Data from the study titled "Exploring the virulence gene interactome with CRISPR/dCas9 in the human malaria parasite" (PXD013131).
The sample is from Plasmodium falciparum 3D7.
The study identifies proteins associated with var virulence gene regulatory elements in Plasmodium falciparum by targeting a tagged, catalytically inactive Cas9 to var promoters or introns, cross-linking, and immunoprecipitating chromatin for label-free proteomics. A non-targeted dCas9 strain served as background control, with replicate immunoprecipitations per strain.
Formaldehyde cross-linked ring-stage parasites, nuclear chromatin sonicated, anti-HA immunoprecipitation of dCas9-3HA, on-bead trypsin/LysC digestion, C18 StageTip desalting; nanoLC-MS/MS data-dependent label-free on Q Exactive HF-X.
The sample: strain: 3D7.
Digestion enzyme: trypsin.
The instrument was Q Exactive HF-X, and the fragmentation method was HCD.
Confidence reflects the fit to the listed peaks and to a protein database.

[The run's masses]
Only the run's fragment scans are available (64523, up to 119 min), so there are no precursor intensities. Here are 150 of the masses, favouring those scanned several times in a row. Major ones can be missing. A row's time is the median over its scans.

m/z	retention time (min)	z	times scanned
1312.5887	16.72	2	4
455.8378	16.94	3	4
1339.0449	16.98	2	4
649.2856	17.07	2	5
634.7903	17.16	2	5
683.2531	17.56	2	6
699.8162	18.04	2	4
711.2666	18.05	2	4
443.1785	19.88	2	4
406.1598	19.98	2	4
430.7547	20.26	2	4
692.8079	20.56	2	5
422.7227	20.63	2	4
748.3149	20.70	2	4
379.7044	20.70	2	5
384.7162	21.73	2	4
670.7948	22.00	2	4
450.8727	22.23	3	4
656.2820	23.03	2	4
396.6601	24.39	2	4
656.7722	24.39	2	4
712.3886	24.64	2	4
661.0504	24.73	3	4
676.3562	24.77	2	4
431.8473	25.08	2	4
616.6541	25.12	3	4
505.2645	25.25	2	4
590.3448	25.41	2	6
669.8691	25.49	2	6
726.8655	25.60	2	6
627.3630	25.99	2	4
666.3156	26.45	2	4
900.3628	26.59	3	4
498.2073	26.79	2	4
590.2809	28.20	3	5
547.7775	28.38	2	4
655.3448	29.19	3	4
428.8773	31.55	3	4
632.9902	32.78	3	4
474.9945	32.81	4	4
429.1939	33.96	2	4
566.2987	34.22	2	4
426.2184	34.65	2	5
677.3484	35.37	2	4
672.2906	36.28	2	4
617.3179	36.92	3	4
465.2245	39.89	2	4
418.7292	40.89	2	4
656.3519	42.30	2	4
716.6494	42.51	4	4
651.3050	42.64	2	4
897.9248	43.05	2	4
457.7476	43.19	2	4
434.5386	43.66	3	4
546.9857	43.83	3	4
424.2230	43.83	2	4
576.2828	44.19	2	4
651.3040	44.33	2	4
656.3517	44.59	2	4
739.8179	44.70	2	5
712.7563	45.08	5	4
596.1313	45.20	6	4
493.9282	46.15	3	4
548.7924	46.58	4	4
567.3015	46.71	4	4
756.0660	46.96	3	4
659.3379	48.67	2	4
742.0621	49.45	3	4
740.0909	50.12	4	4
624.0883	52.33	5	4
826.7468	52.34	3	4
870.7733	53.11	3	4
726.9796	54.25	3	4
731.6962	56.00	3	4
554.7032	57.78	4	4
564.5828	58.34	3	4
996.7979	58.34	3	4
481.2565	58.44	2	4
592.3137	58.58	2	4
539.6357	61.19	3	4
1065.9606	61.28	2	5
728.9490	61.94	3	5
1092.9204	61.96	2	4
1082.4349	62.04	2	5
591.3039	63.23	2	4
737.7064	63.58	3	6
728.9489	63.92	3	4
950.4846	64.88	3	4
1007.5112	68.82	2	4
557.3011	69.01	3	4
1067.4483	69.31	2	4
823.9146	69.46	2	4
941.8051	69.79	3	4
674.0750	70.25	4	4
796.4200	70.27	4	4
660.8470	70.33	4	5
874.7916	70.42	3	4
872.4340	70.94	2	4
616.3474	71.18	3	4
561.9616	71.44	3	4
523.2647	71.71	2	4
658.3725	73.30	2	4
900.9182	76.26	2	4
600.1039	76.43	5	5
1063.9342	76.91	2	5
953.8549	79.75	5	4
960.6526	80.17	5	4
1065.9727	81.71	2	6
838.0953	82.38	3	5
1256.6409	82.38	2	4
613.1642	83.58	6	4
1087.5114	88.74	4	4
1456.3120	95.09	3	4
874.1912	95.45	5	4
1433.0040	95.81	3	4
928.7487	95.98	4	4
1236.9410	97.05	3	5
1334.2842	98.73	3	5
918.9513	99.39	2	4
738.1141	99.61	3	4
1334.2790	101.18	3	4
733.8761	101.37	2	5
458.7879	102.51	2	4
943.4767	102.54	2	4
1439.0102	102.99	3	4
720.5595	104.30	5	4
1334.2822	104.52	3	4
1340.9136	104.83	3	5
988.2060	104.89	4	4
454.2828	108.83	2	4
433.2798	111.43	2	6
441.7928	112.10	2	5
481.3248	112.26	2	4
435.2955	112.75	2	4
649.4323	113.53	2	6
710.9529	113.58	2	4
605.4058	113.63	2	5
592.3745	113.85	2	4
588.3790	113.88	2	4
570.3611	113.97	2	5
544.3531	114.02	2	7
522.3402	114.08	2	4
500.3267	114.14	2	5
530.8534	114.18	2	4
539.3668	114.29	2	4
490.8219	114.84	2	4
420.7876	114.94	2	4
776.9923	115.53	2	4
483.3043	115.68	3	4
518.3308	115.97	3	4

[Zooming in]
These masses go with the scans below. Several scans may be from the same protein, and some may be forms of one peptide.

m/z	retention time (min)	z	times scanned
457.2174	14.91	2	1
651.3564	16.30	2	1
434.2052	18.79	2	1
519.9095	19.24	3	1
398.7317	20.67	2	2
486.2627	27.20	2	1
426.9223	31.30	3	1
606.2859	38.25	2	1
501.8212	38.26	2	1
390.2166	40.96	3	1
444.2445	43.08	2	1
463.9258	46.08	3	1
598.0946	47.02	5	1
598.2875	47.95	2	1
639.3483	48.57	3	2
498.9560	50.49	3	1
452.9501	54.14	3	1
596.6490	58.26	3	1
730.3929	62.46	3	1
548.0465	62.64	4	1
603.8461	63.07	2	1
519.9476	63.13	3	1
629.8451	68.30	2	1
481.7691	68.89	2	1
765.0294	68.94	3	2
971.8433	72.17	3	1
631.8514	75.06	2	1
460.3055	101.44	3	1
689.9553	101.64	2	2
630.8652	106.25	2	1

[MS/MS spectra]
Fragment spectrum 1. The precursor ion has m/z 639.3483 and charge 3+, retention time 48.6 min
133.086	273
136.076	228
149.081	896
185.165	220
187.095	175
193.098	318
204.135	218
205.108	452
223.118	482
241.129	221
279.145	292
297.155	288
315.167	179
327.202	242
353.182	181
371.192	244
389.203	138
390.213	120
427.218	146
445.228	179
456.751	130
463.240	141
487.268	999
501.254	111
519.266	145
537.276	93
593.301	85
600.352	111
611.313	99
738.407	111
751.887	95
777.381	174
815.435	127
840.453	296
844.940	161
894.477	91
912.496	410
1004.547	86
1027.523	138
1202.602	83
Possible sequences:
- KVSVFAEKDPSQIPWGK, firm, 99%
Protein: Glyceraldehyde-3-phosphate dehydrogenase (PF3D7_1462800, Q8IKK7)
Peak labels:
y3-NH3++: 187.095
y2+: 204.135
y3+: 390.213
y8++: 456.751
y4+: 487.268
y5+: 600.352
y13++: 751.887
y15++: 844.940
y16++: 894.477
y8+: 912.496
b9+: 1004.547
y9+: 1027.523

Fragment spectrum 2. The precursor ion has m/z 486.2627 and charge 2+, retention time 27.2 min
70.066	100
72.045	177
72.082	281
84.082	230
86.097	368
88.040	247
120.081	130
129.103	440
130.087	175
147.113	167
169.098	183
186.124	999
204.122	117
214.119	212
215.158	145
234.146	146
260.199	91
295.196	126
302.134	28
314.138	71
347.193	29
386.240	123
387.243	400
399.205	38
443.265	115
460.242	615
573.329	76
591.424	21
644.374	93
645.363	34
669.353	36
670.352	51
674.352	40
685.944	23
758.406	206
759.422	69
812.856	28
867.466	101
Possible sequences:
- NVNALPESK, firm, 99%
Protein: Small ribosomal subunit protein eS1 (RPS3A, O97313)
Peak labels:
imm. P: 70.066
imm. V: 72.082
imm. K-NH3: 84.082
imm. L/I: 86.097
y1-H2O+: 129.103
y1-NH3+: 130.087
y1+: 147.113
a2+: 186.124
b2+: 214.119
y2+: 234.146
internal-PES: 314.138
b4+: 399.205
y4+: 460.242
y5+: 573.329
y6+: 644.374
y7+: 758.406

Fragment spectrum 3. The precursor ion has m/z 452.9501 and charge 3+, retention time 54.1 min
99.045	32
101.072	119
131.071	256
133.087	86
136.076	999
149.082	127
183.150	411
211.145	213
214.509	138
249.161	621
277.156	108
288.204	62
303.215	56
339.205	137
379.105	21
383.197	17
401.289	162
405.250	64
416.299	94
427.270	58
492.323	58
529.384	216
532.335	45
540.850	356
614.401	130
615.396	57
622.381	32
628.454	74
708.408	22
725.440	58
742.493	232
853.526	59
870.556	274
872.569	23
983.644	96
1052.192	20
Possible sequences:
- IYPLQNVLIRK, firm, 99%
Protein: Small ribosomal subunit protein eS1 (RPS3A, O97313)
Peak labels:
imm. Q: 101.072
imm. Y: 136.076
internal-PL-CO: 183.150
internal-PL: 211.145
a2+: 249.161
b2+: 277.156
y2+: 303.215
internal-PLQ: 339.205
y3+: 416.299
y7-NH3++: 427.270
y8++: 492.323
y4+: 529.384
y9-NH3++: 532.335
y9++: 540.850
y10++: 622.381
y5+: 628.454
y6+: 742.493
y7-NH3+: 853.526
y7+: 870.556
y8+: 983.644

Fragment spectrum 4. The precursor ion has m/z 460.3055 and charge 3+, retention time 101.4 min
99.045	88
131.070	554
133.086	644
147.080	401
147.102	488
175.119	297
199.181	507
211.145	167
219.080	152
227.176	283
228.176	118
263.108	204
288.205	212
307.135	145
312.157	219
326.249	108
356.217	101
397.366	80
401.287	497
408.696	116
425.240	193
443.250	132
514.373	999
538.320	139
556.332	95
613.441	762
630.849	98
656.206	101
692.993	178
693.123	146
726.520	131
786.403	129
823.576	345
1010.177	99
Possible sequences:
- LLESIPLVILLR, firm, 99%
Protein: 40S ribosomal protein S4 (PF3D7_1105400, Q8IIU8)
Peak labels:
y1+: 175.119
a2+: 199.181
internal-IP: 211.145
b2+: 227.176
y2+: 288.205
b3+: 356.217
y3+: 401.287
b4-H2O+: 425.240
b4+: 443.250
y4+: 514.373
b5-H2O+: 538.320
b5+: 556.332
y5+: 613.441
y6+: 726.520
y7+: 823.576

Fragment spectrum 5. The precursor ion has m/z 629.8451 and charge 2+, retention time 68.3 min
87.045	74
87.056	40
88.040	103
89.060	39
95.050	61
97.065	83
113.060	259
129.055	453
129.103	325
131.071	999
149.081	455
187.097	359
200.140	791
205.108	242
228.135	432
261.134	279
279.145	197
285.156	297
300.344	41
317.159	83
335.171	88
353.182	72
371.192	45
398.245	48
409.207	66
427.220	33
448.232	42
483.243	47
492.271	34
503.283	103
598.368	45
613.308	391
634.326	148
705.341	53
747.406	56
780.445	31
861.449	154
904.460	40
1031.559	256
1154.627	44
Possible sequences:
- NLGINIMNLEK, firm, 99%
Protein: Ubiquitin carboxyl-terminal hydrolase (PF3D7_0413900, Q8I1U8)
Peak labels:
a1+: 87.056
y1-H2O+: 129.103
a2+: 200.140
b2+: 228.135
b3+: 285.156
b4+: 398.245
y4+: 503.283
y5+: 634.326
y6+: 747.406
y7+: 861.449
y9+: 1031.559

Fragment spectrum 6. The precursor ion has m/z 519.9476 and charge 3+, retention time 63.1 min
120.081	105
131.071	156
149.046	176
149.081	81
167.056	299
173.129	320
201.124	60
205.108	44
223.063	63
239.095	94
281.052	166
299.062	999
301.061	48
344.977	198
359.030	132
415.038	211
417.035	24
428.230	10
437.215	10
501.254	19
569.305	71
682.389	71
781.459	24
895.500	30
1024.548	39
Possible sequences:
- SIFSVENVIGEHVK, good, 90%
Protein: Haloacid dehalogenase-like hydrolase (PF3D7_1033400, Q8IJ74)
Peak labels:
imm. F: 120.081
a2+: 173.129
b2+: 201.124
internal-IGEH: 437.215
y5+: 569.305
y6+: 682.389
y7+: 781.459
y8+: 895.500
y9+: 1024.548

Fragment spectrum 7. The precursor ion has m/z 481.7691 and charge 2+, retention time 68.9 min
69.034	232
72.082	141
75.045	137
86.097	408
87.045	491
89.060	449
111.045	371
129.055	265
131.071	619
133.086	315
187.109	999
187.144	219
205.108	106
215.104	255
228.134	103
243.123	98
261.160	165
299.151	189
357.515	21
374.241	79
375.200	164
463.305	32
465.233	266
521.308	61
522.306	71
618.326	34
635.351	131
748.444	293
Possible sequences:
- DVLNFLNK, firm, 99%
Protein: RNA-binding protein, putative (PF3D7_1405900, A0A144A153)
Peak labels:
imm. V: 72.082
imm. L/I: 86.097
a2+: 187.109
b2+: 215.104
y2+: 261.160
y3+: 374.241
y4+: 521.308
y5-NH3+: 618.326
y5+: 635.351
y6+: 748.444

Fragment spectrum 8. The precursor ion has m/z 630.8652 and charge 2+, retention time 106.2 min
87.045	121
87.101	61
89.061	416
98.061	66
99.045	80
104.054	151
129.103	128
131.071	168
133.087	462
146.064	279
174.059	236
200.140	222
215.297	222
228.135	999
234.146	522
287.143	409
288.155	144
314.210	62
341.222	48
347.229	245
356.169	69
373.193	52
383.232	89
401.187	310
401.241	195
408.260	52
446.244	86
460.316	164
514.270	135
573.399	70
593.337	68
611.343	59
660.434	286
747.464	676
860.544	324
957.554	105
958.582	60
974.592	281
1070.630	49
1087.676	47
Possible sequences:
- [Acetyl]-MLNLSSLLISK, firm, 99%
Protein: Uncharacterized protein (PF3D7_0921900, Q8I2T4)
Peak labels:
imm. M: 104.054
y1-H2O+: 129.103
a1+: 146.064
b1+: 174.059
internal-LN-CO: 200.140
internal-LN: 228.135
y2+: 234.146
b2+: 287.143
internal-LSS: 288.155
internal-SLL: 314.210
internal-LNL: 341.222
y3+: 347.229
a3+: 373.193
b3+: 401.187
internal-LSSL: 401.241
y4+: 460.316
b4+: 514.270
y5+: 573.399
y6+: 660.434
y7+: 747.464
y8+: 860.544
y9+: 974.592
y10+: 1087.676

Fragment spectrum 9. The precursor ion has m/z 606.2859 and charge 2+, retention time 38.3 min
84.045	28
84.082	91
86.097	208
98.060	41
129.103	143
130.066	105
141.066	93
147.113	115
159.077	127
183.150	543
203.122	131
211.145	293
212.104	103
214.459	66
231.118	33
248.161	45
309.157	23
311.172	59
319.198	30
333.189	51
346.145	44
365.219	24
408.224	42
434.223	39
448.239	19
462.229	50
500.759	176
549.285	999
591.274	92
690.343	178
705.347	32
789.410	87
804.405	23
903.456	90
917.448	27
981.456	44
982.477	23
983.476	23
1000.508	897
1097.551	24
Possible sequences:
- MVDIM[Oxidation]TAEASK, good, 90%
Protein: Small ribosomal subunit protein eS1 (RPS3A, O97313)
Peak labels:
imm. E-H2O: 84.045
imm. K-NH3: 84.082
imm. L/I: 86.097
y1-H2O+: 129.103
y1+: 147.113
a2+: 203.122
b2+: 231.118
b3+: 346.145
y4+: 434.223
y9+: 981.456

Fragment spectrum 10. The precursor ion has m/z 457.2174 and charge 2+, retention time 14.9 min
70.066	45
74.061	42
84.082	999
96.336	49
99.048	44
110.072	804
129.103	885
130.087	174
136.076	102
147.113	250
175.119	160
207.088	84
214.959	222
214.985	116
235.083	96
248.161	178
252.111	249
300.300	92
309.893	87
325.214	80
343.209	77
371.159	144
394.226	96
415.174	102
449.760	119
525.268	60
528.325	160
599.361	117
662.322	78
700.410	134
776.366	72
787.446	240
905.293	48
Possible sequences:
- HNHYNTK, firm, 99%
Protein: 60S ribosomal protein L34 (PF3D7_0710600, Q8IBY4)
Peak labels:
imm. T: 74.061
imm. K-NH3: 84.082
imm. H: 110.072
y1-H2O+: 129.103
y1-NH3+: 130.087
imm. Y: 136.076
y1+: 147.113
b2-NH3+: 235.083
y2+: 248.161
b2+: 252.111
b3-H2O+: 371.159
internal-NHY: 415.174
y4+: 525.268
y5+: 662.322
y6+: 776.366

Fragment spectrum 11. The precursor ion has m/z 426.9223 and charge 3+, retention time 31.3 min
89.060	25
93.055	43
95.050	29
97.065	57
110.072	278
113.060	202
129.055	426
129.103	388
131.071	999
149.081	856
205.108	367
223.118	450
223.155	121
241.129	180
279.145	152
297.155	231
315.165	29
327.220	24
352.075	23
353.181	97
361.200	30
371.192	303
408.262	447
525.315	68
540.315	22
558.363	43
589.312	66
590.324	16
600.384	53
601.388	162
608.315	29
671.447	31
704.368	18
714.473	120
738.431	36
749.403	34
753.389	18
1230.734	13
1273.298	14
Possible sequences:
- AKDGVHIINLAK, good, 90%
Protein: Small ribosomal subunit protein uS2 (RPS2, Q8IJD4)
Peak labels:
imm. H: 110.072
y1-H2O+: 129.103
b3-H2O++: 149.081
b3-H2O+: 297.155
b3+: 315.165
b7++: 361.200
y10++: 540.315
y5+: 558.363
b6+: 608.315
y6+: 671.447
b7-NH3+: 704.368

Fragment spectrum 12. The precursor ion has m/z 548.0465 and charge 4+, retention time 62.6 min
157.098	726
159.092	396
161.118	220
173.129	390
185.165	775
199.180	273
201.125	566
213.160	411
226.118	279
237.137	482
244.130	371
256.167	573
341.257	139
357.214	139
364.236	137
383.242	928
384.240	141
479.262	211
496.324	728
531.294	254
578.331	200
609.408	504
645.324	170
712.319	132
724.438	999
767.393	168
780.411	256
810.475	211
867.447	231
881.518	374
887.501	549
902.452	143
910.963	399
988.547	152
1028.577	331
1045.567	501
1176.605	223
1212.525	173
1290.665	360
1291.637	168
Possible sequences:
- VGVISSIDKNMGTYDIIHVK, firm, 99%
Protein: 40S ribosomal protein S4 (PF3D7_1105400, Q8IIU8)
Peak labels:
b2+: 157.098
internal-IS-CO: 173.129
internal-VI-CO: 185.165
internal-IS: 201.125
internal-VI: 213.160
internal-HV: 237.137
internal-DK: 244.130
b3+: 256.167
internal-IDK: 357.214
internal-IIH: 364.236
y3+: 383.242
internal-DIIH: 479.262
y4+: 496.324
y5+: 609.408
y6+: 724.438
y13++: 767.393
y15++: 867.447
b9-H2O+: 881.518
y7+: 887.501
y16-NH3++: 902.452
y16++: 910.963
y8+: 988.547
y9+: 1045.567
y10+: 1176.605
y11+: 1290.665

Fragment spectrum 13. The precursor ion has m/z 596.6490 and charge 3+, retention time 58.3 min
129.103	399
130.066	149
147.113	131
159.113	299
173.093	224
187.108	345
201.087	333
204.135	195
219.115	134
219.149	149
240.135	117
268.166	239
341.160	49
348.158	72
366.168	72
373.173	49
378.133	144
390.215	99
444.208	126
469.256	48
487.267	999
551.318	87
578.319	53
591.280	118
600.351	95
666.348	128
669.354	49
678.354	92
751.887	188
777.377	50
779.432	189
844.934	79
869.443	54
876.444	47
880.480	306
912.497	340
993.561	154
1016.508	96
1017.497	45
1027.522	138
Compared with scan 1, the neutral mass is about 128.10 Da lighter. Shared peaks include scan 1's y2+, y3+, y4+, y5+, y8+, y9+, y13++ and y15++. Shifted by that mass: scan 1's b9+ to 876.444 (b8+ here).
Possible sequences:
- VSVFAEKDPSQIPWGK, firm, 99%
Protein: Glyceraldehyde-3-phosphate dehydrogenase (PF3D7_1462800, Q8IKK7)
Peak labels:
y1-H2O+: 129.103
y1+: 147.113
a2+: 159.113
internal-AE-CO: 173.093
b2+: 187.108
internal-AE: 201.087
y2+: 204.135
internal-FA: 219.115
b3-H2O+: 268.166
internal-PWG: 341.160
internal-FAE: 348.158
internal-EKD: 373.173
y3+: 390.215
internal-AEKD: 444.208
y4-H2O+: 469.256
y4+: 487.267
y10++: 578.319
y5+: 600.351
y12++: 678.354
y13++: 751.887
y15++: 844.934
b8+: 876.444
y8+: 912.497
y9+: 1027.522

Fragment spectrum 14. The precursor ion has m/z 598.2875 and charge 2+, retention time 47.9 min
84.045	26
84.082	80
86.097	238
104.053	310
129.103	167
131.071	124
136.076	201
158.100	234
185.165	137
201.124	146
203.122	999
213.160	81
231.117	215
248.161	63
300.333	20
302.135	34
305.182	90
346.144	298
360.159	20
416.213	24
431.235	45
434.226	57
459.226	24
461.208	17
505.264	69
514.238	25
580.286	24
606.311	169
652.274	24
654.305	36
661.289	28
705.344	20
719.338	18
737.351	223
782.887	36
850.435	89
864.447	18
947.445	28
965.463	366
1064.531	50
Against scan 9, the neutral mass is about 16.00 Da lighter. Shared peaks include that scan's b2+, b3+ and y4+. Shifted by that mass: that scan's y9+ to 965.463.
Possible sequences:
- MVDIMTAEASK, firm, 99%
Protein: Small ribosomal subunit protein eS1 (RPS3A, O97313)
Peak labels:
imm. E-H2O: 84.045
imm. K-NH3: 84.082
imm. L/I: 86.097
imm. M: 104.053
y1-H2O+: 129.103
a2+: 203.122
b2+: 231.117
internal-TAE: 302.135
y3+: 305.182
b3+: 346.144
internal-DIM: 360.159
y4-H2O+: 416.213
a4+: 431.235
y4+: 434.226
b4+: 459.226
internal-DIMT: 461.208
y5+: 505.264
y6+: 606.311
y7-H2O+: 719.338
y7+: 737.351
y8+: 850.435
y9-H2O+: 947.445
y9+: 965.463
y10+: 1064.531

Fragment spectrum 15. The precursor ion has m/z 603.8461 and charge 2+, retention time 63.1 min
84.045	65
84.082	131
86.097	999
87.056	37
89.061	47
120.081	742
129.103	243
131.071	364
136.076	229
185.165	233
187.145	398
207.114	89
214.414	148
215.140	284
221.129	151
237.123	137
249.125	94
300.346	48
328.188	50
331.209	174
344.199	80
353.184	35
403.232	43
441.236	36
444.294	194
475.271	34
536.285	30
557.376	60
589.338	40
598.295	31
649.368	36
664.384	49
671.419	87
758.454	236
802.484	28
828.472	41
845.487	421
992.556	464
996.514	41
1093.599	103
Possible sequences:
- LTFSSNIIGVR, firm, 99%
Protein: Autophagy-related protein 18 (PF3D7_1012900, Q8IJR6)
Peak labels:
imm. L/I: 86.097
imm. N: 87.056
imm. F: 120.081
a2+: 187.145
b2+: 215.140
internal-TF-CO: 221.129
internal-TF: 249.125
y3+: 331.209
b3-H2O+: 344.199
y4+: 444.294
y5+: 557.376
y6+: 671.419
y7+: 758.454
y8+: 845.487
y9+: 992.556
y10+: 1093.599

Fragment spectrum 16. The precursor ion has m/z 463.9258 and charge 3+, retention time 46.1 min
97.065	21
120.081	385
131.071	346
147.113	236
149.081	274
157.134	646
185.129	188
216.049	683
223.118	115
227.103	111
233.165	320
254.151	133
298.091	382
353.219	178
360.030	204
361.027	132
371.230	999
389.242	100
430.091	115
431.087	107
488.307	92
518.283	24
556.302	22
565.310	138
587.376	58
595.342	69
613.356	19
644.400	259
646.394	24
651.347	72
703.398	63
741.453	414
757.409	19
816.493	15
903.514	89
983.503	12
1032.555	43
Possible sequences:
- FIPESIGKEIEK, firm, 99%
Protein: Small ribosomal subunit protein eS1 (RPS3A, O97313)
Peak labels:
imm. F: 120.081
y1+: 147.113
a2+: 233.165
y3-H2O+: 371.230
y3+: 389.242
y4+: 518.283
y10-H2O++: 556.302
y10++: 565.310
y6+: 703.398
y7+: 816.493
y8+: 903.514
y9+: 1032.555

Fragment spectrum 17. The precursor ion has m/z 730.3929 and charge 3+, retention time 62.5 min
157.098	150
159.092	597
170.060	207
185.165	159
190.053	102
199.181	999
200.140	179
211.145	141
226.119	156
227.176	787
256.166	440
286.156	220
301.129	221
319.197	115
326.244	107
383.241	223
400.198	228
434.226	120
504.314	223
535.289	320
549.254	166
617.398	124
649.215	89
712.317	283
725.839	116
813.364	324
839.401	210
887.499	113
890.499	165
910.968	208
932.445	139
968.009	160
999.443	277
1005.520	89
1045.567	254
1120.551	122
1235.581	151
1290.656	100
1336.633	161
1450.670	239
The same neutral mass as scan 12, in a different charge state and at about the same time. Shared peaks include scan 12's b2+, b3+, y3+, y7+, y9+, y11+ and y16++.
Possible sequences:
- VGVISSIDKNMGTYDIIHVK, good, 90%
Protein: 40S ribosomal protein S4 (PF3D7_1105400, Q8IIU8)
Peak labels:
b2+: 157.098
b3+: 256.166
y3+: 383.241
y7+: 887.499
y16++: 910.968
y9+: 1045.567
y11+: 1290.656
Likely also present: LIVWNINTDDDSGEIGTAKK (3+), giving b2+ 227.176, b3+ 326.244, y5+ 504.314, y6+ 617.398, y9+ 890.499, y10+ 1005.520, y11+ 1120.551, y12+ 1235.581, y13+ 1336.633, y14+ 1450.670

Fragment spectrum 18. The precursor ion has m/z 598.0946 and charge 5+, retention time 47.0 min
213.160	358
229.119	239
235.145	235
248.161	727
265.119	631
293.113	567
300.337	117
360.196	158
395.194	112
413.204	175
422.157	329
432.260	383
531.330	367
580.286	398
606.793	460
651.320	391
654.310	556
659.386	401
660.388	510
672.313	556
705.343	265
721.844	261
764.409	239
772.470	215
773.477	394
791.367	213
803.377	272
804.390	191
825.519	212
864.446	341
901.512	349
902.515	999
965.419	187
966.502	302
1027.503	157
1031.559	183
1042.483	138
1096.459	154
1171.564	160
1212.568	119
Possible sequences:
- VIM[Oxidation]SAPPKDDTPIYVMGINHHQYDTK, good, 90%
Protein: Glyceraldehyde-3-phosphate dehydrogenase (PF3D7_1462800, Q8IKK7)
Peak labels:
b2+: 213.160
y2+: 248.161
b3+: 360.196
y10++: 606.793
y5+: 654.310
y11++: 672.313
y12++: 721.844
y6+: 791.367
y13++: 803.377
y8+: 1042.483
b11+: 1171.564
y10+: 1212.568

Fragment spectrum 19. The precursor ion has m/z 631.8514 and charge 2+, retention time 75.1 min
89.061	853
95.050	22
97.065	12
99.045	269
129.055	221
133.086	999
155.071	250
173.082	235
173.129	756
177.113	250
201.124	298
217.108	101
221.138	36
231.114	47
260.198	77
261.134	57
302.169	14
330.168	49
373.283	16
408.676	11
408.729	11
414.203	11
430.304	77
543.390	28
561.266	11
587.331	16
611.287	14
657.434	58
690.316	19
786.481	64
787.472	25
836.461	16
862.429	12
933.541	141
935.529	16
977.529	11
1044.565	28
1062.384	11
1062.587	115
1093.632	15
Possible sequences:
- SLEFENLGILK, firm, 99%
Protein: GPI-anchored micronemal antigen (PF3D7_0828800, Q8IBB9)
Peak labels:
a2+: 173.129
b2+: 201.124
y2+: 260.198
a3+: 302.169
b3+: 330.168
y3+: 373.283
internal-ENLG: 414.203
y4+: 430.304
y5+: 543.390
y6+: 657.434
y7+: 786.481
y8+: 933.541
y9-H2O+: 1044.565
y9+: 1062.587

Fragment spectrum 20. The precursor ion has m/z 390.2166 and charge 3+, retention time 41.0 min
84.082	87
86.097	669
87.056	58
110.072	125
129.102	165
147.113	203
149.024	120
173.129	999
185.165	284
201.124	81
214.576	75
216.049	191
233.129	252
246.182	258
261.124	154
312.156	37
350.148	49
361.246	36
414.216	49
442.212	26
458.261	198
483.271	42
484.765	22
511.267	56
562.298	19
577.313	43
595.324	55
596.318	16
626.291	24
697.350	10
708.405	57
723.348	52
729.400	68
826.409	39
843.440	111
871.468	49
Possible sequences:
- SIPYIHPDVK, firm, 99%
Protein: 40S ribosomal protein S4 (PF3D7_1105400, Q8IIU8)
Peak labels:
imm. K-NH3: 84.082
imm. L/I: 86.097
imm. H: 110.072
y1-H2O+: 129.102
y1+: 147.113
a2+: 173.129
b2+: 201.124
internal-PY-CO: 233.129
y2+: 246.182
internal-PY: 261.124
internal-PDV: 312.156
internal-HPD: 350.148
internal-YIH: 414.216
y4+: 458.261
y8++: 484.765
internal-PYIH: 511.267
y5-H2O+: 577.313
y5+: 595.324
y6+: 708.405
internal-PYIHPD: 723.348
y7+: 871.468

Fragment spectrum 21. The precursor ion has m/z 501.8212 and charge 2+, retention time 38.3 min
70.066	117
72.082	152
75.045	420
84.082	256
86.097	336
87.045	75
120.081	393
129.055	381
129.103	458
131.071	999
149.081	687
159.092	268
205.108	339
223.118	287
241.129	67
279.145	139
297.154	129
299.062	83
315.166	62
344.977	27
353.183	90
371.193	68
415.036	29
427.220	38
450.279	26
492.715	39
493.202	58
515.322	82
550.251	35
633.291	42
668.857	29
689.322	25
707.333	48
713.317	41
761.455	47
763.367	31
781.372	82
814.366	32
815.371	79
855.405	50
Possible sequences:
- KLFVPSAIK, speculative, 35%
Protein: Uncharacterized protein (PF3D7_0921900, Q8I2T4), if the peptide is right
Peak labels:
imm. P: 70.066
imm. V: 72.082
imm. K-NH3: 84.082
imm. L/I: 86.097
imm. F: 120.081
y1-H2O+: 129.103
y5+: 515.322
y7+: 761.455

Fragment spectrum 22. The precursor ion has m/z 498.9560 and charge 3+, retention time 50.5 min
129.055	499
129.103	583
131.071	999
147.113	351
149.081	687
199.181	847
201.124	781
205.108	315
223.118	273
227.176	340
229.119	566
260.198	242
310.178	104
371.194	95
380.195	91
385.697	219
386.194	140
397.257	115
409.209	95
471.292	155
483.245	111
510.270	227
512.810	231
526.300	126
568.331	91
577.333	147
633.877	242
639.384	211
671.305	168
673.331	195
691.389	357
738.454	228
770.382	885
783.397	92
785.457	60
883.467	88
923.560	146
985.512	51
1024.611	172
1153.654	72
Possible sequences:
- LDLETGKVLEHLK, firm, 99%
Protein: 40S ribosomal protein S4 (PF3D7_1105400, Q8IIU8)
Peak labels:
y1-H2O+: 129.103
y1+: 147.113
a2+: 201.124
b2+: 229.119
y2+: 260.198
internal-LEH: 380.195
y3+: 397.257
y9++: 512.810
y4+: 526.300
y10-H2O++: 568.331
y10++: 577.333
y11++: 633.877
y5+: 639.384
y12++: 691.389
y6+: 738.454
y8+: 923.560
y9+: 1024.611
y10+: 1153.654

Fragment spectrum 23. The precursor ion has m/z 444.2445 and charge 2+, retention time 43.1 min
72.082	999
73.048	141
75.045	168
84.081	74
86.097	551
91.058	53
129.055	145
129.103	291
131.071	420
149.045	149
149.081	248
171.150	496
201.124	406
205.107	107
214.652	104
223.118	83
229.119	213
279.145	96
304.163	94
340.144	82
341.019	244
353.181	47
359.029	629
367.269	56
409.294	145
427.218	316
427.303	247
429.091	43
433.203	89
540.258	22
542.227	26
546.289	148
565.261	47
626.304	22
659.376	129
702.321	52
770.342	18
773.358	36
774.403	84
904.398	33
Possible sequences:
- LDIIEER, firm, 99%
Protein: 40S ribosomal protein S4 (PF3D7_1105400, Q8IIU8)
Peak labels:
imm. L/I: 86.097
a2+: 201.124
b2+: 229.119
y2+: 304.163
y3+: 433.203
y4+: 546.289
y5+: 659.376
y6+: 774.403

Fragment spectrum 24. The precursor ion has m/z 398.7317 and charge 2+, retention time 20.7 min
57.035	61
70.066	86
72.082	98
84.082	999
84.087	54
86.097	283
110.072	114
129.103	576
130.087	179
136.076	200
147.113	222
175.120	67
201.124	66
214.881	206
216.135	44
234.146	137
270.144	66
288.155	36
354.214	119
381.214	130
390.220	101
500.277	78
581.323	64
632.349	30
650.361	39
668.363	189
Possible sequences:
- KSSIFSK, good, 90%
Protein: Uncharacterized protein (PF3D7_0210900, O96191)
Peak labels:
imm. K-NH3: 84.082
imm. L/I: 86.097
y1-H2O+: 129.103
y1-NH3+: 130.087
y1+: 147.113
b2+: 216.135
y2+: 234.146
internal-SSI-H2O: 270.144
internal-SSI: 288.155
y3+: 381.214
p-NH3++: 390.220
b6-H2O+: 632.349
b6+: 650.361
y6+: 668.363

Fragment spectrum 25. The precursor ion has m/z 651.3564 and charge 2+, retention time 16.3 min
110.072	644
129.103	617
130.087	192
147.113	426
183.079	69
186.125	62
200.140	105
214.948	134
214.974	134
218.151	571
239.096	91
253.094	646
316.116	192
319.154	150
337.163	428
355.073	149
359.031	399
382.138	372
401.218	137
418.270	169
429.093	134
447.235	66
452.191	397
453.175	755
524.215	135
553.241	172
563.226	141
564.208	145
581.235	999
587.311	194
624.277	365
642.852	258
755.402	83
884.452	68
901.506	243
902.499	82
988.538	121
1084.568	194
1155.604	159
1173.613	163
Possible sequences:
- KGQSPKEESIAK, firm, 99%
Protein: Small ribosomal subunit protein uS2 (RPS2, Q8IJD4)
Peak labels:
y1-H2O+: 129.103
y1-NH3+: 130.087
y1+: 147.113
b2+: 186.125
y2-H2O+: 200.140
y2+: 218.151
b4+: 401.218
y4+: 418.270
y11++: 587.311
p-NH3++: 642.852
b7+: 755.402
b8+: 884.452
y8+: 901.506
y9+: 988.538
b10+: 1084.568
b11+: 1155.604
y11+: 1173.613

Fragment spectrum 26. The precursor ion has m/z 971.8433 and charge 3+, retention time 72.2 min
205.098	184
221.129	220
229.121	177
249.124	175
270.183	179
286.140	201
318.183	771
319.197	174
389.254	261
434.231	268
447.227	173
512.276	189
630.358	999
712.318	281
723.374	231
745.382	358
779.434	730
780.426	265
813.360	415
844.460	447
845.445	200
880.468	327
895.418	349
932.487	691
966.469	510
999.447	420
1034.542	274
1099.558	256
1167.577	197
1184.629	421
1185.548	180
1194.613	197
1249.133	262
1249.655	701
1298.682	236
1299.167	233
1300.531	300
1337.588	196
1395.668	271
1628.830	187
Possible sequences:
- FGIVEGLMTTVHASTANQLVVDGPSKGGK, good, 90%
Protein: Glyceraldehyde-3-phosphate dehydrogenase (PF3D7_1462800, Q8IKK7)
Peak labels:
b2+: 205.098
internal-GIV: 270.183
internal-VEG: 286.140
b3+: 318.183
y4+: 389.254
internal-LMTT: 447.227
y7+: 630.358
y8+: 745.382
y9+: 844.460
y22++: 1099.558
y24++: 1184.629
y25++: 1249.133
y13+: 1298.682
y17+: 1628.830

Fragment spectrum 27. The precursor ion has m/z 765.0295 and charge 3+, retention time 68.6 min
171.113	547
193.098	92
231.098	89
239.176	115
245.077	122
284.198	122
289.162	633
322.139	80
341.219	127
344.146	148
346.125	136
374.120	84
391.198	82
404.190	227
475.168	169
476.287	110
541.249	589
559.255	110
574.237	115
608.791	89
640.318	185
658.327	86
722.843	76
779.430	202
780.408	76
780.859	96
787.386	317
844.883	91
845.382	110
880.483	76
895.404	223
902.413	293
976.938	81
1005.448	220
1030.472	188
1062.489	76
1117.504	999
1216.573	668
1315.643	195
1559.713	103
Possible sequences:
- GILGYTEDEVVSQDFVHDNR, firm, 99%
Protein: Glyceraldehyde-3-phosphate dehydrogenase (PF3D7_1462800, Q8IKK7)
Peak labels:
b2+: 171.113
internal-TE: 231.098
internal-ED: 245.077
b3+: 284.198
y2+: 289.162
internal-GYT: 322.139
b4+: 341.219
internal-DEV: 344.146
internal-TED: 346.125
internal-EDE: 374.120
y3+: 404.190
internal-TEDE: 475.168
y4+: 541.249
y9++: 559.255
y10++: 608.791
y5+: 640.318
y11++: 658.327
y12++: 722.843
y6+: 787.386
y14++: 844.883
y14++ 13C: 845.382
y15++: 895.404
y7+: 902.413
y16++: 976.938
y17++: 1005.448
y8+: 1030.472
y9+: 1117.504
y10+: 1216.573
y11+: 1315.643
y13+: 1559.713

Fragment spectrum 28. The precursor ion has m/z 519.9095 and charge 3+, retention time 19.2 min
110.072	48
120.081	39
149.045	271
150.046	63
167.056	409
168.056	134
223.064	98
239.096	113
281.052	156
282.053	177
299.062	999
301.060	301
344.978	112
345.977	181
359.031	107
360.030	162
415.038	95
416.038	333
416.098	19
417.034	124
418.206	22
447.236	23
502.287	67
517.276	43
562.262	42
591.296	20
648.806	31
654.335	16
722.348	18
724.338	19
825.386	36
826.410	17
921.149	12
Possible sequences:
- NFDERNQHVNER, good, 90%
Protein: Plasmodium RESA N-terminal domain-containing protein (PF3D7_0801000, Q8IAK9)
Peak labels:
imm. H: 110.072
imm. F: 120.081
y3+: 418.206
y4+: 517.276
y9++: 591.296
y10++: 648.806
y5+: 654.335
y11++: 722.348

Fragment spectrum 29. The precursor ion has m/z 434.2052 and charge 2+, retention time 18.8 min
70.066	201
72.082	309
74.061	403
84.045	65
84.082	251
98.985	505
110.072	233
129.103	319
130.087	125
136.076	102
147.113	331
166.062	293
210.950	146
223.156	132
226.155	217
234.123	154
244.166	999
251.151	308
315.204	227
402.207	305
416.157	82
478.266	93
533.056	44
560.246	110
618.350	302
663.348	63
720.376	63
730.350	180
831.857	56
Possible sequences:
- M[Oxidation]GGQYAPK, firm, 99%
Protein: 40S ribosomal protein S4 (PF3D7_1105400, Q8IIU8)
Peak labels:
imm. P: 70.066
imm. Q-NH3: 84.045
imm. K-NH3: 84.082
y1-H2O+: 129.103
y1-NH3+: 130.087
imm. Y: 136.076
y1+: 147.113
y2-H2O+: 226.155
y2+: 244.166
y3+: 315.204
p-CH4SO++: 402.207
y4+: 478.266
b6-CH4SO+: 560.246
y6+: 663.348
y7+: 720.376

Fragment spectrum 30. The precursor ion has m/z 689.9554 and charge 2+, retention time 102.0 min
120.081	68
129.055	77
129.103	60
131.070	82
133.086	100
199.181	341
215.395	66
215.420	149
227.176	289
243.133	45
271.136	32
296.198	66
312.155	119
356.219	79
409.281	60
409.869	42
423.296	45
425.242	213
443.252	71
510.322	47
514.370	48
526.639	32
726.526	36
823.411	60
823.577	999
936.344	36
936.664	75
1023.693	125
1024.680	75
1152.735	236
Same neutral mass as scan 4, at another charge. Shared peaks include scan 4's b2+, b3+, b4+, y4+, y6+ and y7+.
Possible sequences:
- LLESIPLVILLR, firm, 99%
Protein: 40S ribosomal protein S4 (PF3D7_1105400, Q8IIU8)
Peak labels:
a2+: 199.181
b2+: 227.176
internal-LE: 243.133
b3+: 356.219
internal-IPLV: 423.296
b4-H2O+: 425.242
b4+: 443.252
y4+: 514.370
y6+: 726.526
y7+: 823.577
y8+: 936.664
y9+: 1023.693
y10+: 1152.735

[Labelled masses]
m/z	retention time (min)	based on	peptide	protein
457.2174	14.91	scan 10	HNHYNTK	60S ribosomal protein L34 (Q8IBY4)
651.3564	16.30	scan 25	KGQSPKEESIAK	RPS2
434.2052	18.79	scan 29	M[Oxidation]GGQYAPK	40S ribosomal protein S4 (Q8IIU8)
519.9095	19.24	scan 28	NFDERNQHVNER	Plasmodium RESA N-terminal domain-containing protein (Q8IAK9)
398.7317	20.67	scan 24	KSSIFSK	Uncharacterized protein (O96191)
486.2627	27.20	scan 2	NVNALPESK	RPS3A
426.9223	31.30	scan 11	AKDGVHIINLAK	RPS2
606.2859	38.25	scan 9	MVDIM[Oxidation]TAEASK	RPS3A
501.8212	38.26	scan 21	KLFVPSAIK (only a guess)	Uncharacterized protein (Q8I2T4), if the peptide is right
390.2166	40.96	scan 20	SIPYIHPDVK	40S ribosomal protein S4 (Q8IIU8)
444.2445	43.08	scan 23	LDIIEER	40S ribosomal protein S4 (Q8IIU8)
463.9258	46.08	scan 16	FIPESIGKEIEK	RPS3A
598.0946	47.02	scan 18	VIM[Oxidation]SAPPKDDTPIYVMGINHHQYDTK	Glyceraldehyde-3-phosphate dehydrogenase (Q8IKK7)
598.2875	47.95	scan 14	MVDIMTAEASK	RPS3A
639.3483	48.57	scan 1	KVSVFAEKDPSQIPWGK	Glyceraldehyde-3-phosphate dehydrogenase (Q8IKK7)
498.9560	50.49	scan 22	LDLETGKVLEHLK	40S ribosomal protein S4 (Q8IIU8)
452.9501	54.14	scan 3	IYPLQNVLIRK	RPS3A
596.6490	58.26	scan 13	VSVFAEKDPSQIPWGK	Glyceraldehyde-3-phosphate dehydrogenase (Q8IKK7)
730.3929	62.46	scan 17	VGVISSIDKNMGTYDIIHVK	40S ribosomal protein S4 (Q8IIU8)
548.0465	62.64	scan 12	VGVISSIDKNMGTYDIIHVK	40S ribosomal protein S4 (Q8IIU8)
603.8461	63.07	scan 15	LTFSSNIIGVR	Autophagy-related protein 18 (Q8IJR6)
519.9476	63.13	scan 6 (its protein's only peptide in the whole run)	SIFSVENVIGEHVK	Haloacid dehalogenase-like hydrolase (Q8IJ74) (rests on one peptide)
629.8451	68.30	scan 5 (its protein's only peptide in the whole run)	NLGINIMNLEK	Ubiquitin carboxyl-terminal hydrolase (Q8I1U8) (rests on one peptide)
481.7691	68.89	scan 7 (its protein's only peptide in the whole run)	DVLNFLNK	RNA-binding protein, putative (A0A144A153) (rests on one peptide)
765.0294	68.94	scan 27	GILGYTEDEVVSQDFVHDNR	Glyceraldehyde-3-phosphate dehydrogenase (Q8IKK7)
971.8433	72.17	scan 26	FGIVEGLMTTVHASTANQLVVDGPSKGGK	Glyceraldehyde-3-phosphate dehydrogenase (Q8IKK7)
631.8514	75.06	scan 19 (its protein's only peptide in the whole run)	SLEFENLGILK	GPI-anchored micronemal antigen (Q8IBB9) (rests on one peptide)
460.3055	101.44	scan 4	LLESIPLVILLR	40S ribosomal protein S4 (Q8IIU8)
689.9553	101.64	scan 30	LLESIPLVILLR	40S ribosomal protein S4 (Q8IIU8)
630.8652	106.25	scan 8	[Acetyl]-MLNLSSLLISK	Uncharacterized protein (Q8I2T4)

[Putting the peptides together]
- Scans 1, 13, 18, 26 and 27: 5 peptides of Glyceraldehyde-3-phosphate dehydrogenase (PF3D7_1462800, Q8IKK7). These scans cover residues 73-89, 119-144, 169-197 and 275-294 of its 337 residues.
- Scans 2, 3, 9, 14 and 16: 4 peptides of Small ribosomal subunit protein eS1 (RPS3A, O97313). These scans cover residues 168-178, 188-199, 204-214 and 242-250 of its 262 residues.
- Scans 4, 12, 17, 20, 22, 23, 29 and 30: 6 peptides of 40S ribosomal protein S4 (PF3D7_1105400, Q8IIU8). These scans cover residues 23-30, 38-49, 146-155, 162-174, 192-211 and 246-252 of its 261 residues.
- Scans 11 and 25: 2 peptides of Small ribosomal subunit protein uS2 (RPS2, Q8IJD4). These scans cover residues 5-16 and 41-52 of its 263 residues.